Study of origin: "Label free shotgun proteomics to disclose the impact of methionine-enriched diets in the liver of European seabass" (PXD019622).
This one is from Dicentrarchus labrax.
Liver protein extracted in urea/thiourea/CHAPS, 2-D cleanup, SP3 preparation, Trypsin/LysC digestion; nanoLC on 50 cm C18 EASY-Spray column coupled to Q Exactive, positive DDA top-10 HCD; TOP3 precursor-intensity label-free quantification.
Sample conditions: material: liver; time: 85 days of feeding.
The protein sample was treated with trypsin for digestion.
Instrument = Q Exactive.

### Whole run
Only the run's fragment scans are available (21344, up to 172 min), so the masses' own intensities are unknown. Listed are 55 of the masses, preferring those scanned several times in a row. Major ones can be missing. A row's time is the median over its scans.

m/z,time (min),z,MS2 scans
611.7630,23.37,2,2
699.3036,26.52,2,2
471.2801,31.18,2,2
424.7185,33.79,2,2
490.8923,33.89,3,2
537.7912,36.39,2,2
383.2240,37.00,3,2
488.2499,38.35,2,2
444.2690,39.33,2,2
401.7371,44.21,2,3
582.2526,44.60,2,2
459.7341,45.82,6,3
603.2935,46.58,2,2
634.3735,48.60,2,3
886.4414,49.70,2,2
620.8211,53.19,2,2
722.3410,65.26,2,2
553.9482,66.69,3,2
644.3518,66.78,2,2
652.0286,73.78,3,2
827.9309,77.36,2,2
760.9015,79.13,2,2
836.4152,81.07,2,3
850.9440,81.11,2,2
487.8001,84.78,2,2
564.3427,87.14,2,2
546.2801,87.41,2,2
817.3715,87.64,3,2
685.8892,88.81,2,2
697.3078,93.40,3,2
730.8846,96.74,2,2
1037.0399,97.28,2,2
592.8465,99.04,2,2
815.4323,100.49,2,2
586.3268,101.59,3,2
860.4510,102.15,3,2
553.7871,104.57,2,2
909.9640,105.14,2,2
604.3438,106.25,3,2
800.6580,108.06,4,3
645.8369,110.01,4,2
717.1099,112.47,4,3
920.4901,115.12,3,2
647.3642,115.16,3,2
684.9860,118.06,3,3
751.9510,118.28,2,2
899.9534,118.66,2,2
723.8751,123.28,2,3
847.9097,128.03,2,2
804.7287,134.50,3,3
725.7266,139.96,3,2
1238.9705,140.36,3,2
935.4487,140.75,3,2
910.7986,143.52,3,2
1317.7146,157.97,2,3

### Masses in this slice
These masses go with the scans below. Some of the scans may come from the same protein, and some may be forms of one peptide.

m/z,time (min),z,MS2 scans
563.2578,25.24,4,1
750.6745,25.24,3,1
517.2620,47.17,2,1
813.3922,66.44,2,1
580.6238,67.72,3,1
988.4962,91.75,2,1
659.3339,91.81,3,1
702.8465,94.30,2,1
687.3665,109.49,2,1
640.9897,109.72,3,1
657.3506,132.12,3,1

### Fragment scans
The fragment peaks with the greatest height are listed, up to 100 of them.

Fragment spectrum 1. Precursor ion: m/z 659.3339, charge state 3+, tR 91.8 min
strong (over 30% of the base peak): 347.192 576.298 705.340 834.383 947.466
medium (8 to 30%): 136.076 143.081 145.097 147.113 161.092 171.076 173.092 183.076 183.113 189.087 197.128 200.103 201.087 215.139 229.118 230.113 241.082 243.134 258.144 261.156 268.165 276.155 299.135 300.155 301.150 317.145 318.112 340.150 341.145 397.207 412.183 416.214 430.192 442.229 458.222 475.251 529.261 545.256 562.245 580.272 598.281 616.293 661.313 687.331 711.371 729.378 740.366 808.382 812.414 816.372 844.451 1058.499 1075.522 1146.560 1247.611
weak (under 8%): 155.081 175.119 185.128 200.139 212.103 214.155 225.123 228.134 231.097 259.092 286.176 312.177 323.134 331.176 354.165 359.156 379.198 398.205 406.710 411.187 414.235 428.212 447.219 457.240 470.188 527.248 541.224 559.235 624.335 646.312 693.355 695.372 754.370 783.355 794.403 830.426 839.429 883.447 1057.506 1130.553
Peak identities:
- y_1+ +K, 147.11
- y_2+ +E, 276.16
- y_3+ +A, 347.19
- y_4+ +Q, 475.25
- y_5+ +T, 576.30
- y_6+ +E, 705.34
- y_7+ +E, 834.38
- y_8+ +L, 947.47
- y_9+ +Q, 1075.52
- y_10+ +A, 1146.56
- y_11+ +T, 1247.61
- b_2+ +ST, 189.09
- b_3+ +Q, 317.15
- b_4+ +V, 416.21
- b_5+ +E, 545.26
- b_6+ +A, 616.29
- b_7+ +L, 729.38
- b_8+ +T, 830.43
- y_2-H2O+, 258.14
- y_4-H2O+, 457.24
- y_4-NH3+, 458.22
- y_6-H2O+, 687.33
- y_7-H2O+, 816.37
- y_9-H2O+, 1057.51
- y_9-NH3+, 1058.50
- y_9-H2O++, 529.26
- b_2-H2O+, 171.08
- b_3-H2O+, 299.14
- b_4-H2O+, 398.21
- b_5-H2O+, 527.25
- b_6-H2O+, 598.28
- b_7-H2O+, 711.37
- b_8-H2O+, 812.41
- b_9-H2O+, 883.45
- a_2+, 161.09
- internal-TA-CO, 145.10
- internal-TA-H2O, 155.08
- internal-TA, 173.09
- internal-EA-H2O, 183.08
- internal-AL, 185.13
- internal-LT-H2O, 197.13
- internal-AQ, 200.10
- internal-QV-CO, 200.14
- internal-EA, 201.09
- internal-TQ-H2O, 212.10
- internal-LT, 215.14
- internal-LE-H2O, 225.12
- internal-QV, 228.13
- internal-VE, 229.12
- internal-TQ, 230.11
- internal-ET, 231.10
- internal-EE-H2O, 241.08
- internal-LE, 243.13
- internal-EE, 259.09
- internal-ALT-H2O, 268.17
- internal-ALT, 286.18
- internal-VEA, 300.16
- internal-TAQ, 301.15
- internal-ETQ-H2O, 341.15
- internal-ETQ, 359.16
- internal-LTAQ, 414.24
- internal-QVEA, 428.21
- internal-ETQA, 430.19
- internal-AQLE, 442.23
Putative IDs:
- STQVEALTAQLEETQAEK [99%]
From: Ribosome binding protein 1a (A0A8C4D7X6)

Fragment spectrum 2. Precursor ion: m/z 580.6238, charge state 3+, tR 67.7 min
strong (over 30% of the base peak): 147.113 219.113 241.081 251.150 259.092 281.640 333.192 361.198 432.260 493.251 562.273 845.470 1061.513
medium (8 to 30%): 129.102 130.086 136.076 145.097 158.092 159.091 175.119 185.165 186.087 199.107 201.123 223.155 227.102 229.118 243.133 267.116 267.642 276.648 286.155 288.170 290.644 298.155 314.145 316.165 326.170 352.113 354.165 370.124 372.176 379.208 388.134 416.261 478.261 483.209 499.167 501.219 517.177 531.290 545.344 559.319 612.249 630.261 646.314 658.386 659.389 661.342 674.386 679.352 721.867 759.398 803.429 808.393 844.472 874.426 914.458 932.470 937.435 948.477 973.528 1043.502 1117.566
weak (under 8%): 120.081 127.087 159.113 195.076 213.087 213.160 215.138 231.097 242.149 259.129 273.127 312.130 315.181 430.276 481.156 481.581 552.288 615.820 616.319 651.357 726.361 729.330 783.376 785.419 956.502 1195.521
Peak identities:
- y_1+ +K, 147.11
- y_2+ +W, 333.19
- y_3+ +V, 432.26
- y_4+ +L, 545.34
- y_5+ +E, 674.39
- y_6+ +E, 803.43
- y_7+ +E, 932.47
- y_8+ +E, 1061.51
- b_2+ +HL, 251.15
- b_3+ +Q, 379.21
- b_4+ +N, 493.25
- b_5++ +S, 290.64
- b_6+ +V, 679.35
- b_7+ +E, 808.39
- b_8+ +E, 937.44
- b_10+ +EE, 1195.52
- y_1-H2O+, 129.10
- y_1-NH3+, 130.09
- y_2-H2O+, 315.18
- y_2-NH3+, 316.17
- y_6-H2O+, 785.42
- y_7-H2O+, 914.46
- y_8-H2O+, 1043.50
- b_3-H2O+, 361.20
- b_5-H2O+, 562.27
- b_5-H2O++, 281.64
- b_6-H2O+, 661.34
- a_2+, 223.16
- a_6+, 651.36
- internal-LV-CO, 185.17
- internal-VE-CO, 201.12
- internal-LV, 213.16
- internal-EL-CO, 215.14
- internal-VE, 229.12
- internal-EE-CO, 231.10
- internal-EE-H2O, 241.08
- internal-LQ, 242.15
- internal-EL, 243.13
- internal-EE, 259.09
- internal-VW, 286.16
- internal-EEL-H2O, 354.17
- internal-EEE-H2O, 370.12
- internal-EEL, 372.18
- internal-EEE, 388.13
- internal-EEEL, 501.22
- internal-EEEE, 517.18
- imm. W, 159.09
Putative IDs:
- HLQNSVEEEELVWK [99%]
From: Ribosome binding protein 1a (A0A8C4D7X6)
Likely co-fragmented peptide: NAQWVEVVGR, 2+, precursor 579.31. Ions: y_1+ 175.12, b_2+ 186.09, b_3+ 314.15, y_4+ 430.28, y_5+ 559.32, y_6+ 658.39

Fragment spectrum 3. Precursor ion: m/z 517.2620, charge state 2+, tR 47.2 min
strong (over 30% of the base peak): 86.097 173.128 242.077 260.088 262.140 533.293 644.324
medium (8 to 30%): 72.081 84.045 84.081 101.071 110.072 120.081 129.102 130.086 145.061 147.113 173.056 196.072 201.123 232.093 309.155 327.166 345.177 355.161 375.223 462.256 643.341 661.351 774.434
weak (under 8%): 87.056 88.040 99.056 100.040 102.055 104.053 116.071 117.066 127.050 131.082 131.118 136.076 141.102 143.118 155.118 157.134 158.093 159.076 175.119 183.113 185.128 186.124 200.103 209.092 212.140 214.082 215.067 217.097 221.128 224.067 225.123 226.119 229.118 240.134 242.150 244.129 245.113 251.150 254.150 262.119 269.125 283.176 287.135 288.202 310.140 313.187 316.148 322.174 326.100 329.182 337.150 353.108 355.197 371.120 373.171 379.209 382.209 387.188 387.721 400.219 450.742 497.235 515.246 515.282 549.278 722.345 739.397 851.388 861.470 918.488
Peak identities:
- y_1+ +K, 147.11
- y_2+ +D, 262.14
- y_3+ +L, 375.22
- y_4+ +S, 462.26
- y_5+ +A, 533.29
- y_6+ +Q, 661.35
- y_7+ +L, 774.43
- y_7++, 387.72
- y_8+ +S, 861.47
- y_9+ +G, 918.49
- b_2+ +N[Deamidated]G, 173.06
- b_3+ +S, 260.09
- b_4+ +L, 373.17
- y_1-H2O+, 129.10
- y_1-NH3+, 130.09
- y_2-H2O+, 244.13
- y_2-NH3+, 245.11
- y_5-H2O+, 515.28
- y_6-H2O+, 643.34
- y_6-NH3+, 644.32
- y_6-H2O++, 322.17
- y_7-NH3++, 379.21
- y_9-H2O++, 450.74
- b_3-H2O+, 242.08
- b_4-H2O+, 355.16
- a_1+, 88.04
- a_2+, 145.06
- a_3+, 232.09
- a_4+, 345.18
- internal-AS-CO, 131.08
- internal-AS, 159.08
- internal-SL-CO, 173.13
- internal-SL-H2O, 183.11
- internal-QA, 200.10
- internal-SL, 201.12
- internal-LD, 229.12
- internal-LQ, 242.15
- internal-QAS-H2O, 269.13
- internal-QAS, 287.14
- internal-LQA, 313.19
- internal-SLD, 316.15
- internal-SLQ, 329.18
- internal-ASLD, 387.19
- internal-SLQA, 400.22
- imm. Q-NH3, 84.05
- imm. K-NH3, 84.08
- imm. L/I, 86.10
- imm. Q, 101.07
Putative IDs:
- N[Deamidated]GSLQASLDK [99%]
From: Ribosome binding protein 1a (A0A8C4D7X6)

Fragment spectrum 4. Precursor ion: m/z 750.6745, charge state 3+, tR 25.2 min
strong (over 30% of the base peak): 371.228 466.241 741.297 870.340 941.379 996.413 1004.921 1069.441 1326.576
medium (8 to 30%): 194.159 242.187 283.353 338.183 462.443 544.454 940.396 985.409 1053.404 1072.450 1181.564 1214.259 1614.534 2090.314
Peak identities:
- y_2+ +YR, 338.18
- y_3+ +Q, 466.24
- y_5+ +C[Carbamidomethyl]D, 741.30
- y_6+ +E, 870.34
- y_7+ +A, 941.38
- y_8+ +Q, 1069.44
- y_11+ +GSL, 1326.58
- y_16++, 940.40
- y_17++ +E, 1004.92
- b_2+ +LK, 242.19
- b_3+ +E, 371.23
- y_17-NH3++, 996.41
Putative IDs:
- LKEAEESHGSLQAEC[Carbamidomethyl]DQYR [99%]
From: Ribosome binding protein 1a (A0A8C4D7X6)

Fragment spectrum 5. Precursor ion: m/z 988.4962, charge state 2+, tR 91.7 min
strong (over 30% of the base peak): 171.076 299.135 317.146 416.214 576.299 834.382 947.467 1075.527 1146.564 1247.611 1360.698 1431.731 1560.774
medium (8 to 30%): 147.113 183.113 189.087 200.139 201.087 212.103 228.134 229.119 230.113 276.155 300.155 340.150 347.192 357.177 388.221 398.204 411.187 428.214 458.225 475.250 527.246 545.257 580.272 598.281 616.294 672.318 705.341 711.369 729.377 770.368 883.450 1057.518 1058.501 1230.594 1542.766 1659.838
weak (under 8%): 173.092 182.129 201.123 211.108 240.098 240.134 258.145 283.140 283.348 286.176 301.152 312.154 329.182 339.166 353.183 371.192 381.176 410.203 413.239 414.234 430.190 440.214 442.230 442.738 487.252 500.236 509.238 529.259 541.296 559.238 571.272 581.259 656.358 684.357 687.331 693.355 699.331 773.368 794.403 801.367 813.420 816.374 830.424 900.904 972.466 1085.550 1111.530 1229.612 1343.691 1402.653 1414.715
The same neutral mass as scan 1, at another charge and at about the same time. Shared peaks include that scan's y_4+, y_5+, y_6+, y_7+, y_8+, y_9+, y_10+ and y_11+.
Peak identities:
- y_1+ +K, 147.11
- y_2+ +E, 276.16
- y_3+ +A, 347.19
- y_4+ +Q, 475.25
- y_5+ +T, 576.30
- y_6+ +E, 705.34
- y_7+ +E, 834.38
- y_8+ +L, 947.47
- y_9+ +Q, 1075.53
- y_10+ +A, 1146.56
- y_11+ +T, 1247.61
- y_12+ +L, 1360.70
- y_13+ +A, 1431.73
- y_14+ +E, 1560.77
- y_15+ +V, 1659.84
- b_2+ +ST, 189.09
- b_3+ +Q, 317.15
- b_4+ +V, 416.21
- b_5+ +E, 545.26
- b_6+ +A, 616.29
- b_7+ +L, 729.38
- b_8+ +T, 830.42
- y_2-H2O+, 258.15
- y_3-H2O+, 329.18
- y_4-NH3+, 458.23
- y_6-H2O+, 687.33
- y_7-H2O+, 816.37
- y_9-H2O+, 1057.52
- y_9-NH3+, 1058.50
- y_9-H2O++, 529.26
- y_11-NH3+, 1230.59
- y_13-NH3+, 1414.72
- y_14-H2O+, 1542.77
- b_2-H2O+, 171.08
- b_3-H2O+, 299.14
- b_4-H2O+, 398.20
- b_5-H2O+, 527.25
- b_6-H2O+, 598.28
- b_7-H2O+, 711.37
- b_9-H2O+, 883.45
- a_4+, 388.22
- internal-TA, 173.09
- internal-QV-CO, 200.14
- internal-EA, 201.09
- internal-VE-CO, 201.12
- internal-VE-H2O, 211.11
- internal-TQ-H2O, 212.10
- internal-QV, 228.13
- internal-VE, 229.12
- internal-TQ, 230.11
- internal-TAQ-H2O, 283.14
- internal-ALT, 286.18
- internal-VEA, 300.16
- internal-TAQ, 301.15
- internal-QVE-H2O, 339.17
- internal-QLE-H2O, 353.18
- internal-QVE, 357.18
- internal-QLE, 371.19
- internal-VEAL, 413.24
- internal-LTAQ, 414.23
- internal-QVEA, 428.21
- internal-ETQA, 430.19
- internal-AQLE, 442.23
- internal-QLEE, 500.24
Putative IDs:
- STQVEALTAQLEETQAEK [99%]
From: Ribosome binding protein 1a (A0A8C4D7X6)

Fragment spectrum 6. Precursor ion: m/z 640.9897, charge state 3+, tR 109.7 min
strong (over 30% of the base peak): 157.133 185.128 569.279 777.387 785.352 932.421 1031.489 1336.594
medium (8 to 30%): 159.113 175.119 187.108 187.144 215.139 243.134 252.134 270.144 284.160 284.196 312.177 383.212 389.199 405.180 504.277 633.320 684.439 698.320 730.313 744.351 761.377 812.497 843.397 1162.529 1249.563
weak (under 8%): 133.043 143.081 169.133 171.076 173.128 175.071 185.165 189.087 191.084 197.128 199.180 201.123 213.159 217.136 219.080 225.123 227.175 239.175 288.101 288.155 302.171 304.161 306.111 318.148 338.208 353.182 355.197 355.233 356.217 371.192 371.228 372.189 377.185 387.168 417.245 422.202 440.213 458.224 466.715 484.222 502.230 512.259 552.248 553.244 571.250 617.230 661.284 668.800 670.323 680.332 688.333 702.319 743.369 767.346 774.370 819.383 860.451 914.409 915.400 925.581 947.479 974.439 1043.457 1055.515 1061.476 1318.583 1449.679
Peak identities:
- y_1+ +R, 175.12
- y_2+ +H, 312.18
- y_3+ +A, 383.21
- y_4+ +E, 512.26
- y_5+ +G, 569.28
- y_6+ +E, 698.32
- y_7+ +S, 785.35
- y_8+ +F, 932.42
- y_8++, 466.72
- y_9+ +V, 1031.49
- y_10+ +M, 1162.53
- y_11+ +S, 1249.56
- y_12+ +S, 1336.59
- y_12++, 668.80
- y_13+ +I, 1449.68
- y_15++ +ST, 819.38
- b_2+ +AL, 185.13
- b_3+ +V, 284.20
- b_4+ +S, 371.23
- y_5-NH3+, 552.25
- y_7-H2O+, 767.35
- y_8-H2O+, 914.41
- y_8-NH3+, 915.40
- y_12-H2O+, 1318.58
- a_2+, 157.13
- internal-VS-CO, 159.11
- internal-ST-H2O, 171.08
- internal-IS-CO, 173.13
- internal-SS, 175.07
- internal-LV-CO, 185.17
- internal-VS, 187.11
- internal-TI-CO, 187.14
- internal-ST, 189.09
- internal-SM-CO, 191.08
- internal-TI-H2O, 197.13
- internal-IS, 201.12
- internal-LV, 213.16
- internal-TI, 215.14
- internal-SM, 219.08
- internal-VST-H2O, 270.14
- internal-STI-H2O, 284.16
- internal-SSM-H2O, 288.10
- internal-VST, 288.16
- internal-STI, 302.17
- internal-SSM, 306.11
- internal-SMV, 318.15
- internal-SSMV, 405.18
Putative IDs:
- ALVSTISSMVFSEGEAHR [99%]
From: Ribosome binding protein 1a (A0A8C4D7X6)

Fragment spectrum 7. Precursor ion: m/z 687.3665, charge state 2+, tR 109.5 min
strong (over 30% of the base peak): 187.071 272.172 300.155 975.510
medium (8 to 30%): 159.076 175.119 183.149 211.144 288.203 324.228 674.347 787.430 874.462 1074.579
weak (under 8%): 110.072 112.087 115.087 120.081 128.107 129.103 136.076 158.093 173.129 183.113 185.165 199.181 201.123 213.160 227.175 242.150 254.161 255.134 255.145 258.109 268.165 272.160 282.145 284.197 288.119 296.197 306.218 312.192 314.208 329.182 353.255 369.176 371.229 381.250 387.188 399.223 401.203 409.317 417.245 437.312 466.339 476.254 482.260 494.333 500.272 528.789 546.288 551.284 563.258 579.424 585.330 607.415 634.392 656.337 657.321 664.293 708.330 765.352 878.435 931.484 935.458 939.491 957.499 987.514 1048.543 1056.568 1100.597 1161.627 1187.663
Peak identities:
- y_1+ +R, 175.12
- y_2+ +L, 288.20
- y_3+ +E, 417.25
- y_4+ +E, 546.29
- y_5+ +Q, 674.35
- y_6+ +L, 787.43
- y_7+ +S, 874.46
- y_8+ +T, 975.51
- y_9+ +V, 1074.58
- y_10+ +L, 1187.66
- b_2+ +DA, 187.07
- b_3+ +L, 300.16
- b_4+ +V, 399.22
- b_5+ +T, 500.27
- y_1-NH3+, 158.09
- y_5-H2O+, 656.34
- y_5-NH3+, 657.32
- y_9-H2O+, 1056.57
- y_9-H2O++, 528.79
- y_10-H2O++, 585.33
- b_3-H2O+, 282.15
- b_5-H2O+, 482.26
- a_2+, 159.08
- a_3+, 272.16
- a_4+, 371.23
- internal-VT-CO, 173.13
- internal-VT-H2O, 183.11
- internal-LV-CO, 185.17
- internal-VT, 201.12
- internal-LV, 213.16
- internal-LQ, 242.15
- internal-QE, 258.11
- internal-ALV, 284.20
- internal-LVT-H2O, 296.20
- internal-LVT, 314.21
- internal-SLQ, 329.18
- imm. R-NH3, 112.09
Putative IDs:
- DALVTSLQEELR [99%]
From: Ribosome binding protein 1a (A0A8C4D7X6)
Likely co-fragmented peptide: IPLLGLGTYGDPR, 2+, precursor 686.39. Ions: b_2+ 211.14, y_2+ 272.17, b_3+ 324.23, b_4+ 437.31, b_5+ 494.33, b_6+ 607.42, y_6+ 708.33, y_7+ 765.35, y_8+ 878.44, y_9+ 935.46, y_10+ 1048.54, b_11+ 1100.60, y_11+ 1161.63

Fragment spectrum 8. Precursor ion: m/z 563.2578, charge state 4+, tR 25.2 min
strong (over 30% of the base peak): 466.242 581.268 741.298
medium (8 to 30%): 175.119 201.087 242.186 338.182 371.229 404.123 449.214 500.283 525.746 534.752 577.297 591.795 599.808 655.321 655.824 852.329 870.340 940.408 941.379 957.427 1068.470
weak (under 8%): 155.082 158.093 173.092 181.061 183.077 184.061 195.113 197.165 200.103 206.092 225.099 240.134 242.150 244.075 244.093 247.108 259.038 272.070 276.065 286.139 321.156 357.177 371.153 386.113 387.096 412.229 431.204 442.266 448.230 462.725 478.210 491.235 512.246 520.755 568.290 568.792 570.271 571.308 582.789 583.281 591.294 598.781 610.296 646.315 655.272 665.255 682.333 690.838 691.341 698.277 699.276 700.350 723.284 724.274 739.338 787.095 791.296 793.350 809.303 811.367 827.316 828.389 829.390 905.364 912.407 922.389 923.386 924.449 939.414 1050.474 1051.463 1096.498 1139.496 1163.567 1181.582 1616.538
Same neutral mass as scan 4, at another charge and at about the same time. The peaks in common include that scan's b_2+, b_3+, y_2+, y_3+, y_5+, y_6+ and y_7+.
Peak identities:
- y_1+ +R, 175.12
- y_2+ +Y, 338.18
- y_3+ +Q, 466.24
- y_4+ +D, 581.27
- y_5+ +C[Carbamidomethyl], 741.30
- y_5++, 371.15
- y_6+ +E, 870.34
- y_7+ +A, 941.38
- b_2+ +LK, 242.19
- b_3+ +E, 371.23
- b_4+ +A, 442.27
- b_5+ +E, 571.31
- b_6+ +E, 700.35
- b_8+ +SH, 924.45
- b_8++, 462.73
- b_9++ +G, 491.24
- b_10++ +S, 534.75
- b_11+ +L, 1181.58
- b_11++, 591.29
- b_12++ +Q, 655.32
- b_13++ +A, 690.84
- y_1-NH3+, 158.09
- y_2-NH3+, 321.16
- y_3-H2O+, 448.23
- y_3-NH3+, 449.21
- y_5-H2O+, 723.28
- y_5-NH3+, 724.27
- y_6-H2O+, 852.33
- y_11-NH3++, 655.27
- b_10-NH3+, 1051.46
- b_10-H2O++, 525.75
- b_11-H2O+, 1163.57
- b_12-H2O++, 646.32
- internal-EA-CO, 173.09
- internal-EA-H2O, 183.08
- internal-QA, 200.10
- internal-EA, 201.09
- internal-SH, 225.10
- internal-LQ, 242.15
- internal-DQ, 244.09
- internal-C[Carbamidomethyl]D, 276.07
- internal-C[Carbamidomethyl]DQ, 404.12
- b_12++ M+1, 655.82
- b_13++ M+1, 691.34
Putative IDs:
- LKEAEESHGSLQAEC[Carbamidomethyl]DQYR [99%]
From: Ribosome binding protein 1a (A0A8C4D7X6)

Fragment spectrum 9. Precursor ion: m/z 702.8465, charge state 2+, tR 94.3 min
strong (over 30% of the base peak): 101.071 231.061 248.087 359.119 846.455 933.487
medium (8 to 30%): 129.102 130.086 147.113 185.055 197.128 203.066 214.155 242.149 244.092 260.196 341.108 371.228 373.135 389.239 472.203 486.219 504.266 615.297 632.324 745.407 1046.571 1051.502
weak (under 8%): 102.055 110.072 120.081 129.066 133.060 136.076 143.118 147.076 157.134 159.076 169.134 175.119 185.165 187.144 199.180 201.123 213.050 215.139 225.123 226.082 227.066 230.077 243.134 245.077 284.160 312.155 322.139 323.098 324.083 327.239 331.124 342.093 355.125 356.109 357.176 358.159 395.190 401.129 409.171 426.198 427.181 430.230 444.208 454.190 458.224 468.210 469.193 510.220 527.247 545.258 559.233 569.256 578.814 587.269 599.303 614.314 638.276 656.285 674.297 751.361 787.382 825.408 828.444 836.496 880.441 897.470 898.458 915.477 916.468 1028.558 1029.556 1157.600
Peak identities:
- y_1+ +K, 147.11
- y_2+ +L, 260.20
- y_3+ +E, 389.24
- y_4+ +D, 504.27
- y_5+ +Q, 632.32
- y_6+ +L, 745.41
- y_7+ +T, 846.46
- y_8+ +S, 933.49
- y_9+ +L, 1046.57
- b_2+ +DD, 231.06
- b_3+ +Q, 359.12
- b_4+ +L, 472.20
- b_5+ +S, 559.23
- y_1-H2O+, 129.10
- y_1-NH3+, 130.09
- y_3-H2O+, 371.23
- y_5-H2O+, 614.31
- y_5-NH3+, 615.30
- y_7-H2O+, 828.44
- y_8-H2O+, 915.48
- y_8-NH3+, 916.47
- y_9-H2O+, 1028.56
- y_10-NH3+, 1157.60
- y_10-H2O++, 578.81
- b_2-H2O+, 213.05
- b_3-H2O+, 341.11
- b_3-NH3+, 342.09
- b_4-H2O+, 454.19
- a_2+, 203.07
- a_3+, 331.12
- a_4+, 444.21
- internal-TL-CO, 187.14
- internal-TL-H2O, 197.13
- internal-LS, 201.12
- internal-QL-CO, 214.16
- internal-TL, 215.14
- internal-EL-H2O, 225.12
- internal-DE-H2O, 227.07
- internal-QL, 242.15
- internal-EL, 243.13
- internal-DQ, 244.09
- internal-DE, 245.08
- internal-QDE-H2O, 355.13
- internal-DQL, 357.18
- internal-DEL, 358.16
- internal-QDE, 373.14
- internal-QLST, 430.23
- internal-TLQD, 458.22
- internal-LQDE, 486.22
- imm. Q, 101.07
- imm. E, 102.06
- y_9-H2O+ M+1, 1029.56
Putative IDs:
- DDQLSTLQDELK [99%]
From: Ribosome binding protein 1a (A0A8C4D7X6)

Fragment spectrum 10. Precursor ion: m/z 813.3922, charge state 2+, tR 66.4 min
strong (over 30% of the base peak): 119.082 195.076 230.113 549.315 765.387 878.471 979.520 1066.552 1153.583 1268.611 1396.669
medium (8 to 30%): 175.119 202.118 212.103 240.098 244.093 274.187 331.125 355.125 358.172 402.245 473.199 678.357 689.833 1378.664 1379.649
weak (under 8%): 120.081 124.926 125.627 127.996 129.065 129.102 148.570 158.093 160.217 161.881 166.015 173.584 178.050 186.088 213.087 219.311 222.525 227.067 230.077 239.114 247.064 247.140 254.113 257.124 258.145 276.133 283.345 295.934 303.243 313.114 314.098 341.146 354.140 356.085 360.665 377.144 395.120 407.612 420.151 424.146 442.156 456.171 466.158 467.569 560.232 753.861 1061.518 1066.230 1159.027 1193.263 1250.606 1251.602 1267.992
Peak identities:
- y_1+ +R, 175.12
- y_2+ +V, 274.19
- y_3+ +Q, 402.25
- y_4+ +F, 549.32
- y_5+ +E, 678.36
- y_6+ +S, 765.39
- y_7+ +L, 878.47
- y_8+ +T, 979.52
- y_9+ +S, 1066.55
- y_10+ +S, 1153.58
- y_11+ +D, 1268.61
- y_12+ +Q, 1396.67
- b_2+ +TQ, 230.11
- b_3+ +Q, 358.17
- b_4+ +D, 473.20
- b_5+ +S, 560.23
- y_1-NH3+, 158.09
- y_11-H2O+, 1250.61
- y_12-H2O+, 1378.66
- y_12-NH3+, 1379.65
- y_12-H2O++, 689.83
- y_13-H2O++, 753.86
- b_2-H2O+, 212.10
- b_2-NH3+, 213.09
- b_3-NH3+, 341.15
- b_4-NH3+, 456.17
- a_2+, 202.12
- internal-QD, 244.09
- internal-QQ, 257.12
- internal-FQ, 276.13
- internal-QDS-H2O, 313.11
- internal-QDS, 331.13
- imm. F, 120.08
- y_11-H2O+ M+1, 1251.60
Putative IDs:
- TQQDSSTLSEFQVR [99%]
From: Ribosome binding protein 1a (A0A8C4D7X6)

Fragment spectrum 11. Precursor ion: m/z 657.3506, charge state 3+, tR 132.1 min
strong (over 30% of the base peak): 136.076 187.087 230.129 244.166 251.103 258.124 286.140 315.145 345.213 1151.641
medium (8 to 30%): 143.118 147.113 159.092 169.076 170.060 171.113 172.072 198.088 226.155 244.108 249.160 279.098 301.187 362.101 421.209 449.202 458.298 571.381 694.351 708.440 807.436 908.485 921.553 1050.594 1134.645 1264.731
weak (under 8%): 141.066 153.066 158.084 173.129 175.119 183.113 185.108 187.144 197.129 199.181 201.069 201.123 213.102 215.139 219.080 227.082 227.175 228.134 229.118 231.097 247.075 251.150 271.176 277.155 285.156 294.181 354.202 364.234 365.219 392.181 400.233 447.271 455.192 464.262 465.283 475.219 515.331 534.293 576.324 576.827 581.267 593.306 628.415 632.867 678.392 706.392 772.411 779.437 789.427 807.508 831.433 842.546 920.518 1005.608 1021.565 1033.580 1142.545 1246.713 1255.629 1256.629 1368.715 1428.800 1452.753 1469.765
Peak identities:
- y_1+ +K, 147.11
- y_2+ +P, 244.17
- y_3+ +T, 345.21
- y_4+ +I, 458.30
- y_5+ +L, 571.38
- y_6+ +H, 708.44
- y_7+ +V, 807.51
- y_8+ +N, 921.55
- y_9+ +E, 1050.59
- y_10+ +T, 1151.64
- y_10++, 576.32
- y_11+ +L, 1264.73
- y_11++, 632.87
- b_2+ +AW, 258.12
- b_3+ +G, 315.15
- y_2-H2O+, 226.16
- y_11-H2O+, 1246.71
- a_2+, 230.13
- internal-GL-CO, 143.12
- internal-GL, 171.11
- internal-LT-CO, 187.14
- internal-LT-H2O, 197.13
- internal-LI-CO, 199.18
- internal-LD-CO, 201.12
- internal-LT, 215.14
- internal-LI, 227.18
- internal-LD, 229.12
- internal-TE, 231.10
- internal-WG, 244.11
- internal-YL-CO, 249.16
- internal-DY-CO, 251.10
- internal-HL, 251.15
- internal-YL, 277.16
- internal-DY, 279.10
- internal-GLD, 286.14
- internal-HLI, 364.23
- internal-LDY, 392.18
- internal-GLDY, 449.20
- internal-NVHL, 464.26
- internal-HLIT, 465.28
- imm. Y, 136.08
- imm. W, 159.09
- y_10++ M+1, 576.83
Putative IDs:
- AWGLDYLTENVHLITPK [99%]
From: thiopurine S-methyltransferase (LOC127357923, A0A8C4GSQ7)

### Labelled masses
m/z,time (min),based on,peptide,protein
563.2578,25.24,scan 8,LKEAEESHGSLQAEC[Carbamidomethyl]DQYR,Ribosome binding protein 1a (A0A8C4D7X6)
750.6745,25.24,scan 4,LKEAEESHGSLQAEC[Carbamidomethyl]DQYR,Ribosome binding protein 1a (A0A8C4D7X6)
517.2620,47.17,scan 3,N[Deamidated]GSLQASLDK,Ribosome binding protein 1a (A0A8C4D7X6)
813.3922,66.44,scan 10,TQQDSSTLSEFQVR,Ribosome binding protein 1a (A0A8C4D7X6)
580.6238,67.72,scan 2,HLQNSVEEEELVWK,Ribosome binding protein 1a (A0A8C4D7X6)
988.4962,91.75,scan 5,STQVEALTAQLEETQAEK,Ribosome binding protein 1a (A0A8C4D7X6)
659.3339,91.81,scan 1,STQVEALTAQLEETQAEK,Ribosome binding protein 1a (A0A8C4D7X6)
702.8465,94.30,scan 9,DDQLSTLQDELK,Ribosome binding protein 1a (A0A8C4D7X6)
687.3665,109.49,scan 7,DALVTSLQEELR,Ribosome binding protein 1a (A0A8C4D7X6)
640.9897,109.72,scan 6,ALVSTISSMVFSEGEAHR,Ribosome binding protein 1a (A0A8C4D7X6)
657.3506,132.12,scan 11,AWGLDYLTENVHLITPK,thiopurine S-methyltransferase (A0A8C4GSQ7)

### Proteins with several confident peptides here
- Scans 1, 2, 3, 4, 5, 6, 7, 8, 9 and 10: 8 peptides of Ribosome binding protein 1a (A0A8C4D7X6). These scans cover residues 366-383, 612-635, 647-664, 709-720, 788-799, 875-893 and 905-918 of its 1119 residues.